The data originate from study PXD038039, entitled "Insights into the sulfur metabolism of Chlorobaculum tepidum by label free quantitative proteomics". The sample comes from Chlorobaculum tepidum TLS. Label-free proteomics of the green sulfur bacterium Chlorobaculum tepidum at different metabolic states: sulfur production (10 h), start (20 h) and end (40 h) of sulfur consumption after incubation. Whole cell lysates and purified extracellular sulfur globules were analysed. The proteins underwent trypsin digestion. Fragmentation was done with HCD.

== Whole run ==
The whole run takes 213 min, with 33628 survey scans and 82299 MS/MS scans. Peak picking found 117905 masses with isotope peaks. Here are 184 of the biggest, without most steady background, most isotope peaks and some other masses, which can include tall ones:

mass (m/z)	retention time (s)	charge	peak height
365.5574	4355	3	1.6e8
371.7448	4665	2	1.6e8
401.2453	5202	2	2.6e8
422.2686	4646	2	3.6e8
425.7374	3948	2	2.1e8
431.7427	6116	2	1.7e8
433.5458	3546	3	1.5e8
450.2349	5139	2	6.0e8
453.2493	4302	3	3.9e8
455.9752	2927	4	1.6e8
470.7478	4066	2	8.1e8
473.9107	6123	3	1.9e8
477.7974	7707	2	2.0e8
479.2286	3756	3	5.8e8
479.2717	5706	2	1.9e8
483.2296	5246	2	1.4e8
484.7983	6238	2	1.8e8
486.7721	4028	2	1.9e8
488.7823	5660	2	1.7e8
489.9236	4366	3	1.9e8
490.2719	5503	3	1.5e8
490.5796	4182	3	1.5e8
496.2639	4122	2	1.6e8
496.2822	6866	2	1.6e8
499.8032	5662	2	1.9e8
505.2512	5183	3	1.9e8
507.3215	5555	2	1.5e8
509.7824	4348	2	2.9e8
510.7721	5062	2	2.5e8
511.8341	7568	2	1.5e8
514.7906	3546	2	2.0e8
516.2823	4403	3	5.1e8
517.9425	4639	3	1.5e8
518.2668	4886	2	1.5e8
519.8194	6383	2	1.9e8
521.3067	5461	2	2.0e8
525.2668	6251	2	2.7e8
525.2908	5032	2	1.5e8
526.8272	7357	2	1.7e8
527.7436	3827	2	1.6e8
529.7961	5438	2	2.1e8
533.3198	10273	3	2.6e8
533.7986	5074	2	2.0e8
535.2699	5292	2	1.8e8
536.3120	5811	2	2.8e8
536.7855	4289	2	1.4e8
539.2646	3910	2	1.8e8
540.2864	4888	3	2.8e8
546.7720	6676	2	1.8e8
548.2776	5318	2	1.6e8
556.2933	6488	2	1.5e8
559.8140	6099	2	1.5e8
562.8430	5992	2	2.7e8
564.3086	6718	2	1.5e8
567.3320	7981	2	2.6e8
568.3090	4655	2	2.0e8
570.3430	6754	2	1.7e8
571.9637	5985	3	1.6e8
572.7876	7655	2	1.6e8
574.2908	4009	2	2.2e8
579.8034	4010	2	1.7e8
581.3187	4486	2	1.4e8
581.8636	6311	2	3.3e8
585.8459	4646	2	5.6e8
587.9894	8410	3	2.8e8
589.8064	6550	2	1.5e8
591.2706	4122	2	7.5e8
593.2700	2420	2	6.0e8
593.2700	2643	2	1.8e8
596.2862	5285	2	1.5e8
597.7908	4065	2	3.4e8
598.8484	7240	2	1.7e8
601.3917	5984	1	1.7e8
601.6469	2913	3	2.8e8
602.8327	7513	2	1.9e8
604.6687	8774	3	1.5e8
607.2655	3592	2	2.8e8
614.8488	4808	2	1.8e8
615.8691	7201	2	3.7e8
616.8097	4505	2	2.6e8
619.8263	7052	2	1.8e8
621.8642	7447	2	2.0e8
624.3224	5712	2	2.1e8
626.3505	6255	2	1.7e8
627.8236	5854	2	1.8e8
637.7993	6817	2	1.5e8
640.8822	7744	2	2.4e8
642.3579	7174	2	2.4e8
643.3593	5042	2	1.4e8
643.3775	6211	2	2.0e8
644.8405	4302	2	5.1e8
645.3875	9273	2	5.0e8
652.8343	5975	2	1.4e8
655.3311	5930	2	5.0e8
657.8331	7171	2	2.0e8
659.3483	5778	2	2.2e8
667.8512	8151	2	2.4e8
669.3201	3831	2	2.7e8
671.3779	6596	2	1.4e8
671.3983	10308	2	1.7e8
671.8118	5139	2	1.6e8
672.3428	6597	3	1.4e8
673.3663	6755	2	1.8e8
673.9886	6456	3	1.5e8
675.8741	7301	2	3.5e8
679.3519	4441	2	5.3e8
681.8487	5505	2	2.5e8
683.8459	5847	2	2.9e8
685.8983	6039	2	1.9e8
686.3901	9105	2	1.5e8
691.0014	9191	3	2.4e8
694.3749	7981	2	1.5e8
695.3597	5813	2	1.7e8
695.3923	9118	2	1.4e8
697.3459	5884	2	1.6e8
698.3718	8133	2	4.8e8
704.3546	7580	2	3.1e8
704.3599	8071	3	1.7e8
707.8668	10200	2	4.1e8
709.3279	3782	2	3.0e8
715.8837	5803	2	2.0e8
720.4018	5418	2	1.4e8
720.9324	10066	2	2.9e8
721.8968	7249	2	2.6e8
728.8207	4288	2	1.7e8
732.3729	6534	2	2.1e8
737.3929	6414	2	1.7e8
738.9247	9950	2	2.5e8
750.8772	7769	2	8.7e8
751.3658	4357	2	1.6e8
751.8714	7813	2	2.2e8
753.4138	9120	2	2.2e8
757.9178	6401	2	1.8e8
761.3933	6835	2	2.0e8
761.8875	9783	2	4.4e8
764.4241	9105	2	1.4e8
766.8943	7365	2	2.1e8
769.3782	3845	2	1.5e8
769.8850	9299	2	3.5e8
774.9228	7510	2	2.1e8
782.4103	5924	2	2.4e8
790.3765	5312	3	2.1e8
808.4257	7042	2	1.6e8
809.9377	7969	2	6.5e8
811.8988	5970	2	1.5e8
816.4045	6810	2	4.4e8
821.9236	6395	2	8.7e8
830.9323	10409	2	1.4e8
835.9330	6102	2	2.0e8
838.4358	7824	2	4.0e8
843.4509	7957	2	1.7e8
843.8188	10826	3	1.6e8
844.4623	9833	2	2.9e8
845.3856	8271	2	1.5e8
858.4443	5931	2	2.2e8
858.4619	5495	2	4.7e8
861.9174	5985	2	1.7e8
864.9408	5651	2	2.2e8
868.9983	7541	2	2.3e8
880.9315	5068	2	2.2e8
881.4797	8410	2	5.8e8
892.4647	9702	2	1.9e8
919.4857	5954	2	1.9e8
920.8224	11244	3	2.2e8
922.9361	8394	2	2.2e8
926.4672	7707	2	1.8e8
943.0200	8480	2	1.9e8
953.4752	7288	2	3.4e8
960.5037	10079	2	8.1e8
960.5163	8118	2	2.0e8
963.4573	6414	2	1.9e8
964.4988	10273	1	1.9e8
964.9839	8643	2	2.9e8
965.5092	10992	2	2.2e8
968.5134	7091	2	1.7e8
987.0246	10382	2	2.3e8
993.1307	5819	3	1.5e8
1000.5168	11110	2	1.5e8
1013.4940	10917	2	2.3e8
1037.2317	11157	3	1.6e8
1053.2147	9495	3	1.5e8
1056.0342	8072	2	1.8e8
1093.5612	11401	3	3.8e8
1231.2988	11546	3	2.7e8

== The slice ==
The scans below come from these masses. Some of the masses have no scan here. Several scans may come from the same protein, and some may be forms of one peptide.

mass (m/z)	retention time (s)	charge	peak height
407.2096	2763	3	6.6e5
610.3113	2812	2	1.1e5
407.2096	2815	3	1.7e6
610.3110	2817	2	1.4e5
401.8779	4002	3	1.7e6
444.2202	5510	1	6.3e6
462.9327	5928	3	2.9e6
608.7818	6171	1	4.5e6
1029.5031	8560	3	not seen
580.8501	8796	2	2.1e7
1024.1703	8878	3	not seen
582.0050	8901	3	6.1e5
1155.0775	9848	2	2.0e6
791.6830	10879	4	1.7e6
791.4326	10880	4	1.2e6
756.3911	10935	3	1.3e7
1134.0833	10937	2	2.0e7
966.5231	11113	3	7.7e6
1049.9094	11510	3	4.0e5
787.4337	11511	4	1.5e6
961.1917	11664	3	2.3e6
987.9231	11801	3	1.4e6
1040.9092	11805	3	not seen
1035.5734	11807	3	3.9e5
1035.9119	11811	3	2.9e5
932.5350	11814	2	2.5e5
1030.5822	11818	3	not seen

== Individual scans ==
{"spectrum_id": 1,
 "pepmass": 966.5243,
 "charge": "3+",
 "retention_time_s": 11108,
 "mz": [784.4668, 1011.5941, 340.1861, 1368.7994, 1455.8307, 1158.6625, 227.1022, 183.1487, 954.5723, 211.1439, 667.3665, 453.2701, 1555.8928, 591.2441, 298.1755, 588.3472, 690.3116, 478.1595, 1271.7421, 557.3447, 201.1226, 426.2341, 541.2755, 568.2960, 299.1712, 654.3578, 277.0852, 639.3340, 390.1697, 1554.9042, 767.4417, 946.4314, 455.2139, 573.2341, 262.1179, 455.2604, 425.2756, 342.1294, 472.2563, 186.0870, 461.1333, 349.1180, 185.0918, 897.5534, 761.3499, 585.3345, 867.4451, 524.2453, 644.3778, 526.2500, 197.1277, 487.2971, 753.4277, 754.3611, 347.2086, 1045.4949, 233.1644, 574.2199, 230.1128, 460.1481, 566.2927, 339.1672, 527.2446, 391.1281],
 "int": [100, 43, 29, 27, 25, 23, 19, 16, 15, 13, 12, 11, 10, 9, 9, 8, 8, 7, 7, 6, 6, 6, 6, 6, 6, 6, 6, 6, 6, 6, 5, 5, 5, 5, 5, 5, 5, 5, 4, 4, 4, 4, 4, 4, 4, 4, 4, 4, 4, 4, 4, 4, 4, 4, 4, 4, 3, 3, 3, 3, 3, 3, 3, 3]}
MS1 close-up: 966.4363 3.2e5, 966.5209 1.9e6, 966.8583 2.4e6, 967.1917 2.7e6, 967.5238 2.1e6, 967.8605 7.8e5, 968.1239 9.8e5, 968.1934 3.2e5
Peak assignments: int(PL-CO) 183.1487; int(SP) 185.0918; int(QG) 186.0870; int(PV) 197.1277; int(VT) 201.1226; int(PL) 211.1439; int(TGA) 230.1128; int(FGG) 262.1179; int(M(ox)E) 277.0852; int(SPL) 298.1755; int(VAQ) 299.1712; b3 349.1180; int(M(ox)EL) 390.1697; int(NM(ox)E) 391.1281; int(PVTGA) 426.2341; b4-H2O 460.1481; b4-NH3 461.1333; int(PLFGG) 472.2563; b4 478.1595; y5 487.2971; b5-CH4SO 527.2446; b5-H2O 573.2341; b5-NH3 574.2199; y6 588.3472; b5 591.2441; b6 690.3116; b7 761.3499; y8-NH3 767.4417; y8 784.4668; y9 897.5534; b9 946.4314; y10 954.5723; y11 1011.5941; b10 1045.4949; y12 1158.6625; y13 1271.7421; y14 1368.7994; y15 1455.8307; y16 1554.9042
Leading candidate: SNM(ox)ELVAQGVANIVSPLFGGIPVTGAIAR
Match probability: 99%
Source protein: Sulfate transporter family protein (CT0714, Q8KEH5)

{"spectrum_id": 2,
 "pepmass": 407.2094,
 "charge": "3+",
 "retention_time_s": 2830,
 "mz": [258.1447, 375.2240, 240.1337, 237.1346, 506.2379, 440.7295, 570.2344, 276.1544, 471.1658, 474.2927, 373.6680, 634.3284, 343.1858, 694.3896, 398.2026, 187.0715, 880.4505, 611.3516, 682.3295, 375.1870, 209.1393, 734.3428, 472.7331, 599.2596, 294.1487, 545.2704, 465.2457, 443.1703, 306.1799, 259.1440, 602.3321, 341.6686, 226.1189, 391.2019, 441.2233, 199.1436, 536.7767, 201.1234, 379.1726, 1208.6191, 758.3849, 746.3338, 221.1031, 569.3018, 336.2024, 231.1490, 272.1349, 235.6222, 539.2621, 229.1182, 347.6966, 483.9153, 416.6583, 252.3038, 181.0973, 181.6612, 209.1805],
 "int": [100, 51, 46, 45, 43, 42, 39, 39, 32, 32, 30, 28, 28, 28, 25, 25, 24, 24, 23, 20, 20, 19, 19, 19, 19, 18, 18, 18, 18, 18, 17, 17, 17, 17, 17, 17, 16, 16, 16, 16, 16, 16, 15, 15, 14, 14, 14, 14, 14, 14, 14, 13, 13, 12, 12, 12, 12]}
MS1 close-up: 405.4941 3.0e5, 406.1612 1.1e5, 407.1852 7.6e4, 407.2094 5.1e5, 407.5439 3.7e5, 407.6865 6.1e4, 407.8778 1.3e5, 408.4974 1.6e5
Peak assignments: y2-H2O 258.1447; b2-NH3 259.1440; y2 276.1544; y5++ 306.1799; int(HVV) 336.2024; b6++ 373.6680; y3 375.2240; b3 391.2019; int(HVVE) 465.2457; int(DAM(ox)H) 471.1658; b8++ 472.7331; y4 474.2927; y9++ 536.7767; b5-CH4SO 545.2704; y5 611.3516; b6-CH4SO 682.3295; y6-CH4SO 694.3896; b6 746.3338; y6 758.3849; y8-CH4SO 880.4505
Leading candidate: FKDAM(ox)HVVEK
Match probability: 99%
Source protein: Sulfate transporter family protein (CT0714, Q8KEH5)

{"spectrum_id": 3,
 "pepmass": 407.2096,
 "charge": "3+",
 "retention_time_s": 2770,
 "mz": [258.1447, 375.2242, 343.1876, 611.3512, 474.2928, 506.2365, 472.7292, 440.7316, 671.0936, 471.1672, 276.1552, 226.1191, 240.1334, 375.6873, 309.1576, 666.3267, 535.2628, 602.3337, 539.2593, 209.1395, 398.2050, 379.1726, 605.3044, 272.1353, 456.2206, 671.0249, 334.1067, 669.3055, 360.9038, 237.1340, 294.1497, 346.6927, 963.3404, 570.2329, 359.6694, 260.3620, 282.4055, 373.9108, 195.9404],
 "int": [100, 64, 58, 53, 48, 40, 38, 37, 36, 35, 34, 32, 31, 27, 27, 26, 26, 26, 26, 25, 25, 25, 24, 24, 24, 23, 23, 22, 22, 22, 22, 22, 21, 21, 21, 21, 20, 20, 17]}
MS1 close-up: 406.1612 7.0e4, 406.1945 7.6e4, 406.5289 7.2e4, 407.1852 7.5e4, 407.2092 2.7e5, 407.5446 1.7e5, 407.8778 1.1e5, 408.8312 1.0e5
The same precursor as scan 2. Recurring here: scan 2's y2, y3, y4 and y5.
Peak assignments: y2-H2O 258.1447; y2 276.1552; int(DAM(ox)) 334.1067; y3 375.2242; int(DAM(ox)H) 471.1672; y4 474.2928; y5 611.3512
Leading candidate: FKDAM(ox)HVVEK
Match probability: 90%
Source protein: Sulfate transporter family protein (CT0714, Q8KEH5)

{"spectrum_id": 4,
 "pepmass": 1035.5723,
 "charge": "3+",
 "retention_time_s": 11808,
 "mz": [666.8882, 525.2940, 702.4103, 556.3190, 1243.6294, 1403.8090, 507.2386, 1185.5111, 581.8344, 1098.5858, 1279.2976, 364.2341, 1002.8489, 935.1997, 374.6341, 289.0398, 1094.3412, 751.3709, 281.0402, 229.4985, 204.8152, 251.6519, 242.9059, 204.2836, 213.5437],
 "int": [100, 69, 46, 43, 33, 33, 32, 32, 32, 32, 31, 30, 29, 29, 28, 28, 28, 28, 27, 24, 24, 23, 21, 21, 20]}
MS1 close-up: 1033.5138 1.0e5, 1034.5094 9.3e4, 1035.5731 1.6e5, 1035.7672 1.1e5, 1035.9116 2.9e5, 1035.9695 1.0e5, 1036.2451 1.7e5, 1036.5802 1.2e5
Peak assignments: b3 364.2341; b10++ 525.2940; y6-CH4SO 556.3190; b11++ 581.8344; b13++ 666.8882; b14++ 702.4103; y12-CH4SO 1098.5858; b14 1403.8090
Leading candidate: HLIMPATTIALLGAIEALLSAVVADGM(ox)IGAR
Match probability: 60%
Not ruled out: other (confidence 40%)
Source protein: Sulfate transporter family protein (CT0714, Q8KEH5), if the peptide is right

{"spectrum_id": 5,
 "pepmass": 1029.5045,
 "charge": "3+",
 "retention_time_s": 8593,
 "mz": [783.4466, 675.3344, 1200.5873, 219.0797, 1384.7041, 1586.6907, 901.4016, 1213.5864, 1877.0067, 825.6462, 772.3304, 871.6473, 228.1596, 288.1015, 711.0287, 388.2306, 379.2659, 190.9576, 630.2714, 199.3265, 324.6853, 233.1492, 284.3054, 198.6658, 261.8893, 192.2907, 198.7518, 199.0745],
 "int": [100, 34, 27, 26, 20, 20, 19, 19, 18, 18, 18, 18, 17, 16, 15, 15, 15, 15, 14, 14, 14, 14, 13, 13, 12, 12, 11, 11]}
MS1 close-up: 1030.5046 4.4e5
Peak assignments: b2 219.0797; b3-H2O 288.1015; y3 388.2306; y7 783.4466; y11 1213.5864; y14 1586.6907
Leading candidate: M(ox)ASLANVGVITGELKDEEDEADPNAIVNR
Match probability: 60%
Not ruled out: other (confidence 40%)
Source protein: Sulfate transporter family protein (CT0714, Q8KEH5), if the peptide is right

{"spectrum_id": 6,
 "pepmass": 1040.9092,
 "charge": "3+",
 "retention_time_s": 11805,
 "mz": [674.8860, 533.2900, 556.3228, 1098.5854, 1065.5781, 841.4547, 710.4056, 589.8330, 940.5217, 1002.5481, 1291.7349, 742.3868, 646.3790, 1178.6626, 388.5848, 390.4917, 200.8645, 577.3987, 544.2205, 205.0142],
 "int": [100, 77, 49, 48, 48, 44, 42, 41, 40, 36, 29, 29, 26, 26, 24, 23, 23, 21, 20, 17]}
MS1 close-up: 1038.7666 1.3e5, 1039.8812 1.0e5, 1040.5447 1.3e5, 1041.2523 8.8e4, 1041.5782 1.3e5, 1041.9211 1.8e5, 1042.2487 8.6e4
Peak assignments: b10++ 533.2900; y6-CH4SO 556.3228; b11++ 589.8330; b12++ 646.3790; b13++ 674.8860; b14++ 710.4056; y8-CH4SO 742.3868; y9-CH4SO 841.4547; y10-CH4SO 940.5217; b10 1065.5781; y12-CH4SO 1098.5854; b11 1178.6626; b12 1291.7349
Leading candidate: HLIM(ox)PATTIALLGAIEALLSAVVADGM(ox)IGAR
Match probability: 60%
Not ruled out: other (confidence 40%)
Source protein: Sulfate transporter family protein (CT0714, Q8KEH5), if the peptide is right

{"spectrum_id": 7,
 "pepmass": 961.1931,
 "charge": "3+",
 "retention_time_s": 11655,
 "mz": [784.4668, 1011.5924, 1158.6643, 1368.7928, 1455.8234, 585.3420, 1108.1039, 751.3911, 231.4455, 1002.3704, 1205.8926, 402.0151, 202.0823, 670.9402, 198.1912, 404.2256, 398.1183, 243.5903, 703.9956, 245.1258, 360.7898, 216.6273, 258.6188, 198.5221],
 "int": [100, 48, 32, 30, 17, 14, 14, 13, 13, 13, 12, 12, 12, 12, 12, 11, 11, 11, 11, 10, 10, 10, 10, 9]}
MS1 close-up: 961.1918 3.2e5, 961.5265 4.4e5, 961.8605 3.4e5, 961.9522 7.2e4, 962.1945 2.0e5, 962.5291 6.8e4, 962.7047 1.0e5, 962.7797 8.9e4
Against scan 1, the neutral mass is about 15.99 Da lighter. Recurring here: scan 1's y8, y11, y12, y14 and y15.
Peak assignments: b2 202.0823; int(PLFGGI) 585.3420; y8 784.4668; y11 1011.5924; y12 1158.6643; y14 1368.7928; y15 1455.8234
Leading candidate: SNMELVAQGVANIVSPLFGGIPVTGAIAR
Match probability: 60%
Not ruled out: other (confidence 40%)
Source protein: Sulfate transporter family protein (CT0714, Q8KEH5), if the peptide is right

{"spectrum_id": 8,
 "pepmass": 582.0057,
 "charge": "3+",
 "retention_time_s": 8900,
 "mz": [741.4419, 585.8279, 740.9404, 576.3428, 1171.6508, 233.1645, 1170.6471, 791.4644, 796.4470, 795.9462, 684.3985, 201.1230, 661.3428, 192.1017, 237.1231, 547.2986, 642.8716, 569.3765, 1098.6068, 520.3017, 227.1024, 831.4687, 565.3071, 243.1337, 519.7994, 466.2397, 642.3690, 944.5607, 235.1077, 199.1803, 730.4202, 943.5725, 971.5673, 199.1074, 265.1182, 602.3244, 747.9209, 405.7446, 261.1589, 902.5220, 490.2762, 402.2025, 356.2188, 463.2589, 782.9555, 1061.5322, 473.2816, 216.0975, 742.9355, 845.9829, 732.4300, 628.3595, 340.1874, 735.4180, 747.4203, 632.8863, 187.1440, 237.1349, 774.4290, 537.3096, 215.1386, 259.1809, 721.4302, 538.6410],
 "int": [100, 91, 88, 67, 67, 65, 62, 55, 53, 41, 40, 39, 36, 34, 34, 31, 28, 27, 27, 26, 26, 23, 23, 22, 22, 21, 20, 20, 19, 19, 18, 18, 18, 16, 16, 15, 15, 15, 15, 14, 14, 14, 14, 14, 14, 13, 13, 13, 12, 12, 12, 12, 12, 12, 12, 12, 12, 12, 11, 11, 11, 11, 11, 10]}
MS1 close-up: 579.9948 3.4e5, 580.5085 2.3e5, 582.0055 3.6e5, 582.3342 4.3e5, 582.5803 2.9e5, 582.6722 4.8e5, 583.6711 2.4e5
Peak assignments: a2 233.1645; b2 261.1589; int(LPE) 340.1874; y4 473.2816; y10++ 585.8279; y5 602.3244; y11++ 642.3690; y11++ isotope 642.8716; y6 730.4202; y7 831.4687; y8 944.5607; y10 1170.6471; y10 isotope 1171.6508
Leading candidate: LFTVLPELTKEQLGR
Match probability: 99%
Source protein: Sulfate transporter family protein (CT0714, Q8KEH5)
Likely interfering peptide: YTILRPGGLLNGPAFR (3+, m/z 582.33): b2 265.1182; y4 490.2762; y5 547.2986; y6 661.3428; y7 774.4290; b9 971.5673; y11 1098.6068

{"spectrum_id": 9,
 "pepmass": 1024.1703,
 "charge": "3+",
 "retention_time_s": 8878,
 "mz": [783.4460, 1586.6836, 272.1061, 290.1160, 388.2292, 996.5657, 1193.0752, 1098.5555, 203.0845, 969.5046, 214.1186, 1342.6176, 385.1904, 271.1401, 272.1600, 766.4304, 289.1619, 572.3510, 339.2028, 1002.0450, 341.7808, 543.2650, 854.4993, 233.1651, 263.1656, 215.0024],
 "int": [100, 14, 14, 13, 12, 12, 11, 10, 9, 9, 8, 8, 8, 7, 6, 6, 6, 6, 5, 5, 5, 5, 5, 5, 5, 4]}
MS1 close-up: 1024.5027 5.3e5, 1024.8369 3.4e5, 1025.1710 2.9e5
Peak assignments: b2 203.0845; int(NV) 214.1186; int(NVG) 271.1401; b3-H2O 272.1061; int(ASL) 272.1600; y2 289.1619; b3 290.1160; b4-H2O 385.1904; y3 388.2292; y5 572.3510; y7-NH3 766.4304; y7 783.4460; y9 969.5046; y10 1098.5555; y12 1342.6176; y14 1586.6836
Leading candidate: MASLANVGVITGELKDEEDEADPNAIVNR
Match probability: 90%
Source protein: Sulfate transporter family protein (CT0714, Q8KEH5)

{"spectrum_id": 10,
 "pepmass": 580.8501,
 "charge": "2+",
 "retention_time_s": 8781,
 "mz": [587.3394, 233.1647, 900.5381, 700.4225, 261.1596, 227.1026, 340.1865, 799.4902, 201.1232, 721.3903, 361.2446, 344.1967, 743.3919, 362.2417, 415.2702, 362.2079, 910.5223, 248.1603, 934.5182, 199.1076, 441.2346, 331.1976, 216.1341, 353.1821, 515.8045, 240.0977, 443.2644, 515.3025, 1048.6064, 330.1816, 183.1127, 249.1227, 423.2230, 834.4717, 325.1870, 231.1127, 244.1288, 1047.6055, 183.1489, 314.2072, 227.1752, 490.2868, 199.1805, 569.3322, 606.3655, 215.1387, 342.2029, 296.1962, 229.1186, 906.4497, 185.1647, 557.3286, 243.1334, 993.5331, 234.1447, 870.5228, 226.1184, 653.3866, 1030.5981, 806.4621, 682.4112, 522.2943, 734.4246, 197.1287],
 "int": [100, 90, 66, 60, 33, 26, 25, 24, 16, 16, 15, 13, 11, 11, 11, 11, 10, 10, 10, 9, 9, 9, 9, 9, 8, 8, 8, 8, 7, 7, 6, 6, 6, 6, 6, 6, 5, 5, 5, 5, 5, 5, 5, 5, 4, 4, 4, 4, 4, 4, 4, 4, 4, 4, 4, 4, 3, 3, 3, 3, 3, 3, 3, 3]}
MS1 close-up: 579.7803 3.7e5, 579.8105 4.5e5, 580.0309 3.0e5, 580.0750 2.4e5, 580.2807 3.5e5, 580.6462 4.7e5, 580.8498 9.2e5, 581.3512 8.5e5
Against scan 8, the neutral mass is about 583.31 Da lighter. Recurring here: scan 8's b2. Shifted by that mass: that scan's y7 to 248.1603 (y2 here), y8 to 361.2446 (y3 here), y10 to 587.3394 (y5 here).
Peak assignments: int(TV-H2O) 183.1127; int(LT-H2O) 197.1287; int(PE-CO) 199.1076; int(TV) 201.1232; int(LT) 215.1387; int(PE) 227.1026; int(FT-H2O) 231.1127; a2 233.1647; int(EL) 243.1334; y2 248.1603; int(FT) 249.1227; b2 261.1596; int(TVL-H2O) 296.1962; int(TVL) 314.2072; int(LPE) 340.1865; y6-NH3++ 342.2029; b3-H2O 344.1967; y3 361.2446; b3 362.2079; int(PELT) 441.2346; b4-H2O 443.2644; y4 490.2868; y9-H2O++ 515.3025; y9-H2O++ isotope 515.8045; y5-H2O 569.3322; y5 587.3394; y6-H2O 682.4112; y6 700.4225; y7 799.4902; y8 900.5381; y9 1047.6055
Leading candidate: LFTVLPELTK
Match probability: 99%
Source protein: Sulfate transporter family protein (CT0714, Q8KEH5)
Likely interfering peptide: KDVTIADYLDMISKK (3+, m/z 580.65): b2 244.1288; y3 362.2417; b5 557.3286; y5 606.3655; y6 721.3903; b7 743.3919; y7 834.4717; b8 906.4497

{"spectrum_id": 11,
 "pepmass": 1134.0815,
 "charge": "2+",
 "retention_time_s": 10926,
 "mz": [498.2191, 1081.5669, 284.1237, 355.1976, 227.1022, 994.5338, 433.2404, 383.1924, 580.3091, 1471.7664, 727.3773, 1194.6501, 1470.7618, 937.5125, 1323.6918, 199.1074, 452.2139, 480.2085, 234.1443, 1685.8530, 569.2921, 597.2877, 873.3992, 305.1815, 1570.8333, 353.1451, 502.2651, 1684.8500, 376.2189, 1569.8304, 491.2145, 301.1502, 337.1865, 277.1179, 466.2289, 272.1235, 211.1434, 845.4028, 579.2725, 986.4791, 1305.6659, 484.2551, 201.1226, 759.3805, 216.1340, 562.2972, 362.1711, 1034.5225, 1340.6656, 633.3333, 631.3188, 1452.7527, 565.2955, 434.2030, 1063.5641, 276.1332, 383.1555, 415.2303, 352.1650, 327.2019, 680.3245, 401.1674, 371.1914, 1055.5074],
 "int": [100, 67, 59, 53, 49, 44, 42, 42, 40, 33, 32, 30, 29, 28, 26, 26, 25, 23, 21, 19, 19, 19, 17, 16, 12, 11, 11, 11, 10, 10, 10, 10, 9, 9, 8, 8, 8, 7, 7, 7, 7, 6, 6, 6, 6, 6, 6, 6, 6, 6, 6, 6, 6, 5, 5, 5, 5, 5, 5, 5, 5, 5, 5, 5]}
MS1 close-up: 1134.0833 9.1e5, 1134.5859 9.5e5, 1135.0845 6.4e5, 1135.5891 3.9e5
Peak assignments: int(PE-CO) 199.1074; b2 201.1226; int(IP) 211.1434; y2-H2O 216.1340; int(PE) 227.1022; y2 234.1443; int(GVD) 272.1235; int(FGA) 276.1332; int(FE) 277.1179; int(PEG) 284.1237; y3 305.1815; int(FFG) 352.1650; int(ISGP) 355.1976; int(DVF) 362.1711; int(GVDV) 371.1914; y4 376.2189; int(PEGV) 383.1924; int(EGVD) 401.1674; y5-H2O 415.2303; y5 433.2404; b5-H2O 466.2289; int(DVFE) 491.2145; int(PEGVD) 498.2191; y6-H2O 562.2972; b6-H2O 565.2955; y6 580.3091; int(PEGVDV) 597.2877; b7-H2O 680.3245; y7 727.3773; y9 937.5125; y10 994.5338; b10-H2O 1055.5074; y11-H2O 1063.5641; y11 1081.5669; y12 1194.6501; y13 1323.6918; y14-H2O 1452.7527; y14 1470.7618; y14 isotope 1471.7664; y15 1569.8304; y15 isotope 1570.8333; y16 1684.8500; y16 isotope 1685.8530
Leading candidate: SIPEGVDVFEISGPLFFGAASK
Match probability: 98%
Source protein: Sulfate transporter family protein (CT0714, Q8KEH5)

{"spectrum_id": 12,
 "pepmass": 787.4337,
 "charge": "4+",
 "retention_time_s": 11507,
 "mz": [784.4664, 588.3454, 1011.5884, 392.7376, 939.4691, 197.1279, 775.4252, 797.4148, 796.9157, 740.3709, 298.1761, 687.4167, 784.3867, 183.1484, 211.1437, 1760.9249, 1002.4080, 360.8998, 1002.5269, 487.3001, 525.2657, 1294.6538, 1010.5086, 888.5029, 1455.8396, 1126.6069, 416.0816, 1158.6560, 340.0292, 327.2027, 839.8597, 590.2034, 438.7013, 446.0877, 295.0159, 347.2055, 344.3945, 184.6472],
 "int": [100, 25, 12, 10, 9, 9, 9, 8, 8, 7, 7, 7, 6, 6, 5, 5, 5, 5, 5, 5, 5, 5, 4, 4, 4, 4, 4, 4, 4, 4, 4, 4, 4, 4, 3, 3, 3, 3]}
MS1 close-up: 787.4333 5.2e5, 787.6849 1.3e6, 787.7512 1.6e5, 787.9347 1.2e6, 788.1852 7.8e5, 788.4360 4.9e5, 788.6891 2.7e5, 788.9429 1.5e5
Compared with scan 1, the neutral mass is about 249.15 Da heavier. The peaks in common include scan 1's y5, y6, y8, y11, y12 and y15. Shifted by that mass: scan 1's b6 to 939.4691 (b8 here), b7 to 1010.5086 (b9 here), b10 to 1294.6538 (b12 here).
Peak assignments: int(PL-CO) 183.1484; int(PV) 197.1279; int(PL) 211.1437; int(SPL) 298.1761; int(NIV) 327.2027; y8++ 392.7376; y5 487.3001; y6 588.3454; y7 687.4167; b14++ 740.3709; y8 784.4664; b15++ 796.9157; b15++ isotope 797.4148; b8 939.4691; b9 1010.5086; y11 1011.5884; y12 1158.6560; b12 1294.6538; y15 1455.8396; b17-H2O 1760.9249
Leading candidate: HKSNMELVAQGVANIVSPLFGGIPVTGAIAR
Match probability: 90%
Source protein: Sulfate transporter family protein (CT0714, Q8KEH5)

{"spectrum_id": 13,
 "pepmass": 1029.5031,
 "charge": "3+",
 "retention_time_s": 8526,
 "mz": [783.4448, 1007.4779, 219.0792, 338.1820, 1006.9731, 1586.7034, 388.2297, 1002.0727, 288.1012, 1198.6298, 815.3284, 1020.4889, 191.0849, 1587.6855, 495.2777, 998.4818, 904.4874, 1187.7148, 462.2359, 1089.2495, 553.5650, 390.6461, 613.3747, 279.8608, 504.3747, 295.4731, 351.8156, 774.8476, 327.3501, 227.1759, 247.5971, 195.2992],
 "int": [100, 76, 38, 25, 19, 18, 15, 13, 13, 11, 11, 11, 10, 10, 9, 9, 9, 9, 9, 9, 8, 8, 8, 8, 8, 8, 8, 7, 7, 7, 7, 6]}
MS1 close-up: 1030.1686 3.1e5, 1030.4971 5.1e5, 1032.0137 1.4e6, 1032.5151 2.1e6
Compared with scan 9, the neutral mass is about 16.00 Da heavier. Shared peaks include that scan's y3, y7 and y14. Moved by the same mass: scan 9's b2 to 219.0792.
Peak assignments: a2 191.0849; b2 219.0792; b3-H2O 288.1012; y3 388.2297; y7 783.4448; y18++ 1007.4779; y14 1586.7034
Leading candidate: M(ox)ASLANVGVITGELKDEEDEADPNAIVNR
Match probability: 60%
Not ruled out: other (confidence 40%)
Source protein: Sulfate transporter family protein (CT0714, Q8KEH5), if the peptide is right

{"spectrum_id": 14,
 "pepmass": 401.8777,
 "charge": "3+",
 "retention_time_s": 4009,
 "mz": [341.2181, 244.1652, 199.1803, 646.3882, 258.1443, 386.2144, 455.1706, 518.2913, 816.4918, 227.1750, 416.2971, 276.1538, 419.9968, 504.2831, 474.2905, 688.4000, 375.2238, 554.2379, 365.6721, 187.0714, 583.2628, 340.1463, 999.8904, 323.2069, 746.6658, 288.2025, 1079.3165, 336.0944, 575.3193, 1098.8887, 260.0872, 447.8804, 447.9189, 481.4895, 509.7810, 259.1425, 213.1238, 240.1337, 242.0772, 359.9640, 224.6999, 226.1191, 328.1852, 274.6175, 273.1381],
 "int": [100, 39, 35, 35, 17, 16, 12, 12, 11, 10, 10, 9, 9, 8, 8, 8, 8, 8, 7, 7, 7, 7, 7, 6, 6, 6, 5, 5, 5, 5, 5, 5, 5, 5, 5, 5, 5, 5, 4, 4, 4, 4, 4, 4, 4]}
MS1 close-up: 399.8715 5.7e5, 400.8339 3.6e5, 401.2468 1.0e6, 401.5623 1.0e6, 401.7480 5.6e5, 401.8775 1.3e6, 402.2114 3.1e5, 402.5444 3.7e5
Relative to scan 2, this peptide measures about 16.00 Da lighter. Recurring here: that scan's y2, y3 and y4. Moved by the same mass, divided by the ion's charge: scan 2's b6++ to 365.6721.
Peak assignments: y2-H2O 258.1443; b2-NH3 259.1425; y2 276.1538; b6++ 365.6721; y3 375.2238; y4 474.2905
Leading candidate: FKDAMHVVEK
Match probability: 90%
Source protein: Sulfate transporter family protein (CT0714, Q8KEH5)

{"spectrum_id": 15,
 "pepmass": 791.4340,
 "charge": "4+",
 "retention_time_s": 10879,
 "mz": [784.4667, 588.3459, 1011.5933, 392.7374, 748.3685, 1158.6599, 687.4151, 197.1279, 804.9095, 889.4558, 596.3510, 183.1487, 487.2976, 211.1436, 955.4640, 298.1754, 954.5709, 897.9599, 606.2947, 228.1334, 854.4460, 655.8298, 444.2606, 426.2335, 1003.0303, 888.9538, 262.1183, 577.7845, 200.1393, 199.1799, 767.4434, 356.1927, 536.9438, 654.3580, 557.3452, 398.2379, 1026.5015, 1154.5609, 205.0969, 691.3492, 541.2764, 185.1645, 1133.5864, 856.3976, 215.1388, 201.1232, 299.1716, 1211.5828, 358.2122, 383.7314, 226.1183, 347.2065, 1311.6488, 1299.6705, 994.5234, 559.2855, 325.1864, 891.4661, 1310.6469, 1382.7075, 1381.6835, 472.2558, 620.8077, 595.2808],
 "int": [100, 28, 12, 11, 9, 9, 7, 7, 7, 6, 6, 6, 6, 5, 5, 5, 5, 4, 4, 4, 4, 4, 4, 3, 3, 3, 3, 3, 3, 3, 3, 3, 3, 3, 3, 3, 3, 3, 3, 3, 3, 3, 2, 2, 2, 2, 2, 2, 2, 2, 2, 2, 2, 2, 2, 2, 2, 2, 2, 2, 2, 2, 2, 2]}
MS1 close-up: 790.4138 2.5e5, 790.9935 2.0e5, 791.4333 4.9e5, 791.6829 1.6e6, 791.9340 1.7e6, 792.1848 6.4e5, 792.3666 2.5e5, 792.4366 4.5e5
Relative to scan 12, the neutral mass is about 16.00 Da heavier. Shared peaks include that scan's y5, y6, y7, y8, y8++, y11 and y12. Moved by the same mass, divided by the ion's charge: that scan's b8 to 955.4640, b9 to 1026.5015, b12 to 1310.6469, b14++ to 748.3685, b15++ to 804.9095.
Peak assignments: int(PL-CO) 183.1487; int(PV) 197.1279; int(NI-CO) 200.1393; int(VT) 201.1232; int(FG) 205.0969; int(PL) 211.1436; int(NI) 228.1334; int(FGG) 262.1183; int(SPL) 298.1754; int(VAQ) 299.1716; int(GGIP) 325.1864; int(VAQG) 356.1927; int(PLF) 358.2122; y8-H2O++ 383.7314; y8++ 392.7374; int(VANI) 398.2379; int(PVTGA) 426.2335; int(PLFGG) 472.2558; y5 487.2976; b15+++ 536.9438; b10++ 577.7845; y6 588.3459; b11++ 606.2947; b12++ 655.8298; y7 687.4151; b13++ 691.3492; b14++ 748.3685; y8-NH3 767.4434; y8 784.4667; b15++ 804.9095; b16++ 854.4460; b7 856.3976; b17-H2O++ 888.9538; b17-NH3++ 889.4558; b8-CH4SO 891.4661; b17++ 897.9599; y10 954.5709; b8 955.4640; b19-NH3++ 994.5234; b19++ 1003.0303; y11 1011.5933; b9 1026.5015; b22++ 1133.5864; b10 1154.5609; y12 1158.6599; b11 1211.5828; b12 1310.6469; b12 isotope 1311.6488; b13 1381.6835
Leading candidate: HKSNM(ox)ELVAQGVANIVSPLFGGIPVTGAIAR
Match probability: 99%
Source protein: Sulfate transporter family protein (CT0714, Q8KEH5)

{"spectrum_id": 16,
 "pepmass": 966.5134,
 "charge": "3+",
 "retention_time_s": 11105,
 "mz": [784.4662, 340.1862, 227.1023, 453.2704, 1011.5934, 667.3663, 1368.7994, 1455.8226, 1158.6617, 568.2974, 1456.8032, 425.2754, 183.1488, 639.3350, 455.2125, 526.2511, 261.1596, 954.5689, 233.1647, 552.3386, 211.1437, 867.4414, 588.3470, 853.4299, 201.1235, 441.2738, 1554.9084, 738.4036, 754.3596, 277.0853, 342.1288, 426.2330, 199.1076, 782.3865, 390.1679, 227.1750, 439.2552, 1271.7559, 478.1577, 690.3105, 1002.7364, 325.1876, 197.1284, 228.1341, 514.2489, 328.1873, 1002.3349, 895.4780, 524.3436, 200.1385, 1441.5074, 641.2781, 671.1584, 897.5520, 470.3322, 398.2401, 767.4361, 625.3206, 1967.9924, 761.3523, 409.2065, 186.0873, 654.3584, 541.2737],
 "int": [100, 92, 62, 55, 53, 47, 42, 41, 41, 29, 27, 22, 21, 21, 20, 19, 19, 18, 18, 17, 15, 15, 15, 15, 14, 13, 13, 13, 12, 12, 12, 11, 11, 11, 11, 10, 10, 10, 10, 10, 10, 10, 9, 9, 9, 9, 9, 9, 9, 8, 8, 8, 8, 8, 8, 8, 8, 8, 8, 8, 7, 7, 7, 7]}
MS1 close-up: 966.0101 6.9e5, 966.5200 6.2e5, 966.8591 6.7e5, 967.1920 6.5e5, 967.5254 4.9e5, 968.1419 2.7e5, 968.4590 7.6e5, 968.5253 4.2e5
Same precursor as scan 1 and at about the same time. The peaks in common include scan 1's y9, y10, y11, y12, y13, y14, y15 and y16.
Peak assignments: int(GVA) 228.1341; int(GGIP) 325.1876; int(M(ox)EL) 390.1679; int(VANI) 398.2401; int(PVTGA) 426.2330; b4 478.1577; y6 588.3470; b6 690.3105; b7 761.3523; y8-NH3 767.4361; y8 784.4662; y9 897.5520; y10 954.5689; y11 1011.5934; y12 1158.6617; y13 1271.7559; y14 1368.7994; y15 1455.8226; y16 1554.9084
Leading candidate: SNM(ox)ELVAQGVANIVSPLFGGIPVTGAIAR
Match probability: 90%
Source protein: Sulfate transporter family protein (CT0714, Q8KEH5)

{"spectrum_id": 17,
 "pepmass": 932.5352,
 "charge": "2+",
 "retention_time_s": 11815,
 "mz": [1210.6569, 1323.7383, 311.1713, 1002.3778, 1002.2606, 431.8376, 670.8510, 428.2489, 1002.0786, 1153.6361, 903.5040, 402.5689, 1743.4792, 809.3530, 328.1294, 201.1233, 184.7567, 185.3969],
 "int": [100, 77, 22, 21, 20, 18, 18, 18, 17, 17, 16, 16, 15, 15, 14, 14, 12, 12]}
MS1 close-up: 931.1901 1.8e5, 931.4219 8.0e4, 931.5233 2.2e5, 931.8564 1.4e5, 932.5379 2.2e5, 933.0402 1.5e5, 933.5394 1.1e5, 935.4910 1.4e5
Peak assignments: int(IS) 201.1233; y11 1153.6361; y12 1210.6569; y13 1323.7383
Leading candidate: GLISAVIGGFLISFLGGSR
Match probability: 60%
Not ruled out: other (confidence 40%)
Source protein: Sulfate transporter family protein (CT0714, Q8KEH5), if the peptide is right

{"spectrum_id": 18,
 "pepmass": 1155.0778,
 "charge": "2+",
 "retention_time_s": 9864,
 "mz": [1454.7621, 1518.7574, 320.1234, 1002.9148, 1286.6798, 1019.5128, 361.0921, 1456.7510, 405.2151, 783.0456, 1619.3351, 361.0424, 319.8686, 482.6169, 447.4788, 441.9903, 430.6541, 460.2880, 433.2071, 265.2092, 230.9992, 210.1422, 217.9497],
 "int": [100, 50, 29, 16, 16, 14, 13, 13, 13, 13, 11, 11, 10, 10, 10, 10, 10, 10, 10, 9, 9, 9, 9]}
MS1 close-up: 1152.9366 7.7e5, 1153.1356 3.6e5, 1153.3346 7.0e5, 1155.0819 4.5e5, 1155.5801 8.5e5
Peak assignments: b3 320.1234; a4 405.2151; b4 433.2071; y4 460.2880; y9 1019.5128; y14-CH4SO 1454.7621; y14 1518.7574
Leading candidate: FGDISASIPAPSFPSLDM(ox)ATIR
Match probability: 60%
Not ruled out: other (confidence 40%)
Source protein: Sulfate transporter family protein (CT0714, Q8KEH5), if the peptide is right

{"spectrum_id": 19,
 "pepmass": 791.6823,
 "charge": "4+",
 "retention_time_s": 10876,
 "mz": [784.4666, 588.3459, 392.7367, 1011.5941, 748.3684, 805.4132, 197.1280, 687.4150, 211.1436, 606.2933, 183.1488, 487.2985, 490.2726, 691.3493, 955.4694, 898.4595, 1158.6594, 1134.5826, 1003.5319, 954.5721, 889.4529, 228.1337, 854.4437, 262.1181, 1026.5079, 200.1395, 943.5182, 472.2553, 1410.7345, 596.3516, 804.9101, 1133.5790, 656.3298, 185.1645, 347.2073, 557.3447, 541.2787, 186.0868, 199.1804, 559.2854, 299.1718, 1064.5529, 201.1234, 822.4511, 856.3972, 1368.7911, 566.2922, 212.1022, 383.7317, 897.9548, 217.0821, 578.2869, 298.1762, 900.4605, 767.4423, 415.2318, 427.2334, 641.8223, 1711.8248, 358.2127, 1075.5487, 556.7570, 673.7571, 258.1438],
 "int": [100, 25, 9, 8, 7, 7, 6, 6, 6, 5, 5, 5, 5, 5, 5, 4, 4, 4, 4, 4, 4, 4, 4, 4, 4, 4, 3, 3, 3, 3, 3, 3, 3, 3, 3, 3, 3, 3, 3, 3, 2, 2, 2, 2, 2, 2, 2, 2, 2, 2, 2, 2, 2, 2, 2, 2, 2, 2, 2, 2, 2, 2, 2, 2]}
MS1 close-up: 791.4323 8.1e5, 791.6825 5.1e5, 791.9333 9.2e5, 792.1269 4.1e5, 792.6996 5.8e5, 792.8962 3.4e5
Peak assignments: int(PL-CO) 183.1488; int(QG) 186.0868; int(PV) 197.1280; int(NI-CO) 200.1395; int(VT) 201.1234; int(PL) 211.1436; int(NI) 228.1337; int(VTG) 258.1438; int(FGG) 262.1181; int(SPL) 298.1762; int(VAQ) 299.1718; int(PLF) 358.2127; y8-H2O++ 383.7317; y8++ 392.7367; int(PLFG) 415.2318; int(PLFGG) 472.2553; y5 487.2985; y6 588.3459; b11++ 606.2933; y7 687.4150; b13++ 691.3493; b14++ 748.3684; y8-NH3 767.4423; y8 784.4666; b15++ 804.9101; b15++ isotope 805.4132; b16++ 854.4437; b7 856.3972; b17-NH3++ 889.4529; b17++ 897.9548; b17++ isotope 898.4595; y10 954.5721; b8 955.4694; y11 1011.5941; b9 1026.5079; b22++ 1133.5790; y12 1158.6594; y14 1368.7911
Leading candidate: HKSNM(ox)ELVAQGVANIVSPLFGGIPVTGAIAR with an M+1 precursor
Match probability: 98%
Source protein: Sulfate transporter family protein (CT0714, Q8KEH5)

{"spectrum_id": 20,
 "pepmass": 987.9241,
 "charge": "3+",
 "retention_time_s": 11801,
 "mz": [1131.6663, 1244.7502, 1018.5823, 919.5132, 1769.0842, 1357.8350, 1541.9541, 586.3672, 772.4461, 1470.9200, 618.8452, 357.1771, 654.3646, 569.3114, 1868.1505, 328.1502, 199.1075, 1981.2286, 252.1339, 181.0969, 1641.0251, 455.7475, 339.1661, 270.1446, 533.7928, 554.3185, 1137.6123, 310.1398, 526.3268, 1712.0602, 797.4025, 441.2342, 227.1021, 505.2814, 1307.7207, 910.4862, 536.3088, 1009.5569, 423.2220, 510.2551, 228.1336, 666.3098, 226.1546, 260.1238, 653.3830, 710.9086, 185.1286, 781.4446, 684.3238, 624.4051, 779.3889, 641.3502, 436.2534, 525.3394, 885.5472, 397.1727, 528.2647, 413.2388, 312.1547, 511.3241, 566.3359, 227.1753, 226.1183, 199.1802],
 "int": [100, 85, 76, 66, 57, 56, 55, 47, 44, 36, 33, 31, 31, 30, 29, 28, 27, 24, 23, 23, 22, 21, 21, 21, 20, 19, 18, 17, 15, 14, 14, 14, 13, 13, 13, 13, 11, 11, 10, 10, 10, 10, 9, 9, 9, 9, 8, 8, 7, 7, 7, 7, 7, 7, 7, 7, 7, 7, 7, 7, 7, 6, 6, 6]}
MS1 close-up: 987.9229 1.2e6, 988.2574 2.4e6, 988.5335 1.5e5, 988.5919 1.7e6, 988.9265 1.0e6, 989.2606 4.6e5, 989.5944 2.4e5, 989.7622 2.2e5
Peak assignments: int(PT-H2O) 181.0969; b2 185.1286; int(PT) 199.1075; int(IL-CO) 199.1802; int(PK) 226.1546; int(PE) 227.1021; int(IL) 227.1753; int(VGA) 228.1336; int(PTA-H2O) 252.1339; int(TAS) 260.1238; int(PTA) 270.1446; int(PET-H2O) 310.1398; int(PET) 328.1502; int(PTAS) 357.1771; b5-H2O 436.2534; int(PETI) 441.2342; int(PETIL) 554.3185; y9++ 566.3359; y5 586.3672; int(PETILV) 653.3830; y6 772.4461; y7 919.5132; y8 1018.5823; y9 1131.6663; y10 1244.7502; y11 1357.8350; y12 1470.9200; y13 1541.9541; y14 1641.0251; y15 1712.0602; y16 1769.0842; y17 1868.1505; y18 1981.2286
Leading candidate: ALPTASPETILVGAVALLIIVFWPKVSR
Match probability: 99%
Source protein: Sulfate transporter family protein (CT0714, Q8KEH5)

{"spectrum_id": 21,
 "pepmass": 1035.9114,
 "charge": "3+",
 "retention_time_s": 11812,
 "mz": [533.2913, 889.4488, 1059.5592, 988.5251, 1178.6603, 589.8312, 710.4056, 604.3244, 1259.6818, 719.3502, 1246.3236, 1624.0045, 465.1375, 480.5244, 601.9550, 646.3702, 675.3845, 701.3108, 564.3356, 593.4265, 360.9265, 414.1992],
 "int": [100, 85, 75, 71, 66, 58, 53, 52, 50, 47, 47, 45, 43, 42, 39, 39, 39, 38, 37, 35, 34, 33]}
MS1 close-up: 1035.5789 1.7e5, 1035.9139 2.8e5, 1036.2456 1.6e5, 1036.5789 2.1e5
Peak assignments: b10++ 533.2913; b11++ 589.8312; y6 604.3244; b12++ 646.3702; b14++ 710.4056; y7 719.3502; y9 889.4488; y10 988.5251; y11 1059.5592; b11 1178.6603; y13 1259.6818
Leading candidate: HLIM(ox)PATTIALLGAIEALLSAVVADGMIGAR with an M+1 precursor
Match probability: 85%
Not ruled out: other (confidence 15%)
Source protein: Sulfate transporter family protein (CT0714, Q8KEH5)

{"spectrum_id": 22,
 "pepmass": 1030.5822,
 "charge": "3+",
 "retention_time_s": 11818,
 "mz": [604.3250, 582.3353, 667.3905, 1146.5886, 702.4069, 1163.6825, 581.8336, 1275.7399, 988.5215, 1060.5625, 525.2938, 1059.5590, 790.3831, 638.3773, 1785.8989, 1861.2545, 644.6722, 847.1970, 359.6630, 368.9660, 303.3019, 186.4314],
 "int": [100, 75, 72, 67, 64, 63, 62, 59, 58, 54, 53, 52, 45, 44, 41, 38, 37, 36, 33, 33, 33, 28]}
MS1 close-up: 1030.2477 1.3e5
Peak assignments: b10++ 525.2938; b11++ 581.8336; b11++ isotope 582.3353; y6 604.3250; b12++ 638.3773; b14++ 702.4069; y8 790.3831; y10 988.5215; y11 1059.5590; y11 isotope 1060.5625; y12 1146.5886; b12 1275.7399
Leading candidate: HLIMPATTIALLGAIEALLSAVVADGMIGAR with an M+1 precursor
Match probability: 90%
Source protein: Sulfate transporter family protein (CT0714, Q8KEH5)

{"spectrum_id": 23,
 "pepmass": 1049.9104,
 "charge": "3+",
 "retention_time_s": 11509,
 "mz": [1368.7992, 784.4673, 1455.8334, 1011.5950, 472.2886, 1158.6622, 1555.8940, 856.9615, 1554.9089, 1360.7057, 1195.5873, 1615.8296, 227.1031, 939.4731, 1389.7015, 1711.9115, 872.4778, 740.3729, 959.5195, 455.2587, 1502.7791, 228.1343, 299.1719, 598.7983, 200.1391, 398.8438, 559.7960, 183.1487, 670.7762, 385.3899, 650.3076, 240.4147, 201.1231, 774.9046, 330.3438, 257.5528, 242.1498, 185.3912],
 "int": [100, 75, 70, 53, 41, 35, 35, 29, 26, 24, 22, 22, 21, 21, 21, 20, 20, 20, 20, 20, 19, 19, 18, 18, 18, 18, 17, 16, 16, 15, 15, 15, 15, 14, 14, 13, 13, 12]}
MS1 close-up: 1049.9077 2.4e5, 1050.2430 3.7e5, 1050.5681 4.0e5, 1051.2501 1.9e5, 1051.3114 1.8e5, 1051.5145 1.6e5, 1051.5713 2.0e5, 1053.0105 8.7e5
Peak assignments: int(NI-CO) 200.1391; int(VT) 201.1231; int(NI) 228.1343; int(GAI) 242.1498; int(VAQ) 299.1719; b14++ 740.3729; y8 784.4673; b8 939.4731; y11 1011.5950; y12 1158.6622; b11 1195.5873; y14 1368.7992; y15 1455.8334; y16 1554.9089
Leading candidate: HKSNMELVAQGVANIVSPLFGGIPVTGAIAR with an M+1 precursor
Match probability: 90%
Source protein: Sulfate transporter family protein (CT0714, Q8KEH5)

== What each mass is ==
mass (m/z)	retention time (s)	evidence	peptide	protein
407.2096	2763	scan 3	FKDAM(ox)HVVEK	Sulfate transporter family protein (Q8KEH5)
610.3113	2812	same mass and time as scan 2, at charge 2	FKDAM(ox)HVVEK	Sulfate transporter family protein (Q8KEH5)
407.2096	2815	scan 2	FKDAM(ox)HVVEK	Sulfate transporter family protein (Q8KEH5)
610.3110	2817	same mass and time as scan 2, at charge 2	FKDAM(ox)HVVEK	Sulfate transporter family protein (Q8KEH5)
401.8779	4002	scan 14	FKDAMHVVEK	Sulfate transporter family protein (Q8KEH5)
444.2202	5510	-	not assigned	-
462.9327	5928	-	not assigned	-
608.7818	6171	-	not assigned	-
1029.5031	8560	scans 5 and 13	M(ox)ASLANVGVITGELKDEEDEADPNAIVNR (uncertain)	Sulfate transporter family protein (Q8KEH5), if the peptide is right
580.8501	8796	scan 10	LFTVLPELTK	Sulfate transporter family protein (Q8KEH5)
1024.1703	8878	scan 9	MASLANVGVITGELKDEEDEADPNAIVNR	Sulfate transporter family protein (Q8KEH5)
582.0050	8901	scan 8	LFTVLPELTKEQLGR	Sulfate transporter family protein (Q8KEH5)
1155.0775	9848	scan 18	FGDISASIPAPSFPSLDM(ox)ATIR (uncertain)	Sulfate transporter family protein (Q8KEH5), if the peptide is right
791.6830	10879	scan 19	HKSNM(ox)ELVAQGVANIVSPLFGGIPVTGAIAR with an M+1 precursor	Sulfate transporter family protein (Q8KEH5)
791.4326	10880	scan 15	HKSNM(ox)ELVAQGVANIVSPLFGGIPVTGAIAR	Sulfate transporter family protein (Q8KEH5)
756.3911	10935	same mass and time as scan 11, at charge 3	SIPEGVDVFEISGPLFFGAASK	Sulfate transporter family protein (Q8KEH5)
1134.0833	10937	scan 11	SIPEGVDVFEISGPLFFGAASK	Sulfate transporter family protein (Q8KEH5)
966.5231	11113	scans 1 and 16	SNM(ox)ELVAQGVANIVSPLFGGIPVTGAIAR	Sulfate transporter family protein (Q8KEH5)
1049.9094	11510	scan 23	HKSNMELVAQGVANIVSPLFGGIPVTGAIAR with an M+1 precursor	Sulfate transporter family protein (Q8KEH5)
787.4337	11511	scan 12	HKSNMELVAQGVANIVSPLFGGIPVTGAIAR	Sulfate transporter family protein (Q8KEH5)
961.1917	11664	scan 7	SNMELVAQGVANIVSPLFGGIPVTGAIAR (uncertain)	Sulfate transporter family protein (Q8KEH5), if the peptide is right
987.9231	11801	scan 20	ALPTASPETILVGAVALLIIVFWPKVSR	Sulfate transporter family protein (Q8KEH5)
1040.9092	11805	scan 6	HLIM(ox)PATTIALLGAIEALLSAVVADGM(ox)IGAR (uncertain)	Sulfate transporter family protein (Q8KEH5), if the peptide is right
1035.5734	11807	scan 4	HLIMPATTIALLGAIEALLSAVVADGM(ox)IGAR (uncertain)	Sulfate transporter family protein (Q8KEH5), if the peptide is right
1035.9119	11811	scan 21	HLIM(ox)PATTIALLGAIEALLSAVVADGMIGAR with an M+1 precursor	Sulfate transporter family protein (Q8KEH5)
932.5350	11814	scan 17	GLISAVIGGFLISFLGGSR (uncertain)	Sulfate transporter family protein (Q8KEH5), if the peptide is right
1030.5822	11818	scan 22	HLIMPATTIALLGAIEALLSAVVADGMIGAR with an M+1 precursor	Sulfate transporter family protein (Q8KEH5)

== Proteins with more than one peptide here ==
- Scans 1, 2, 3, 8, 9, 10, 11, 12, 14, 15, 16, 19, 20, 21, 22 and 23: 9 peptides of Sulfate transporter family protein (CT0714, Q8KEH5). These scans cover residues 44-58, 204-231, 283-344 and 447-507 of its 618 residues. Scans 4, 5, 6, 7, 13, 17 and 18 may belong here too.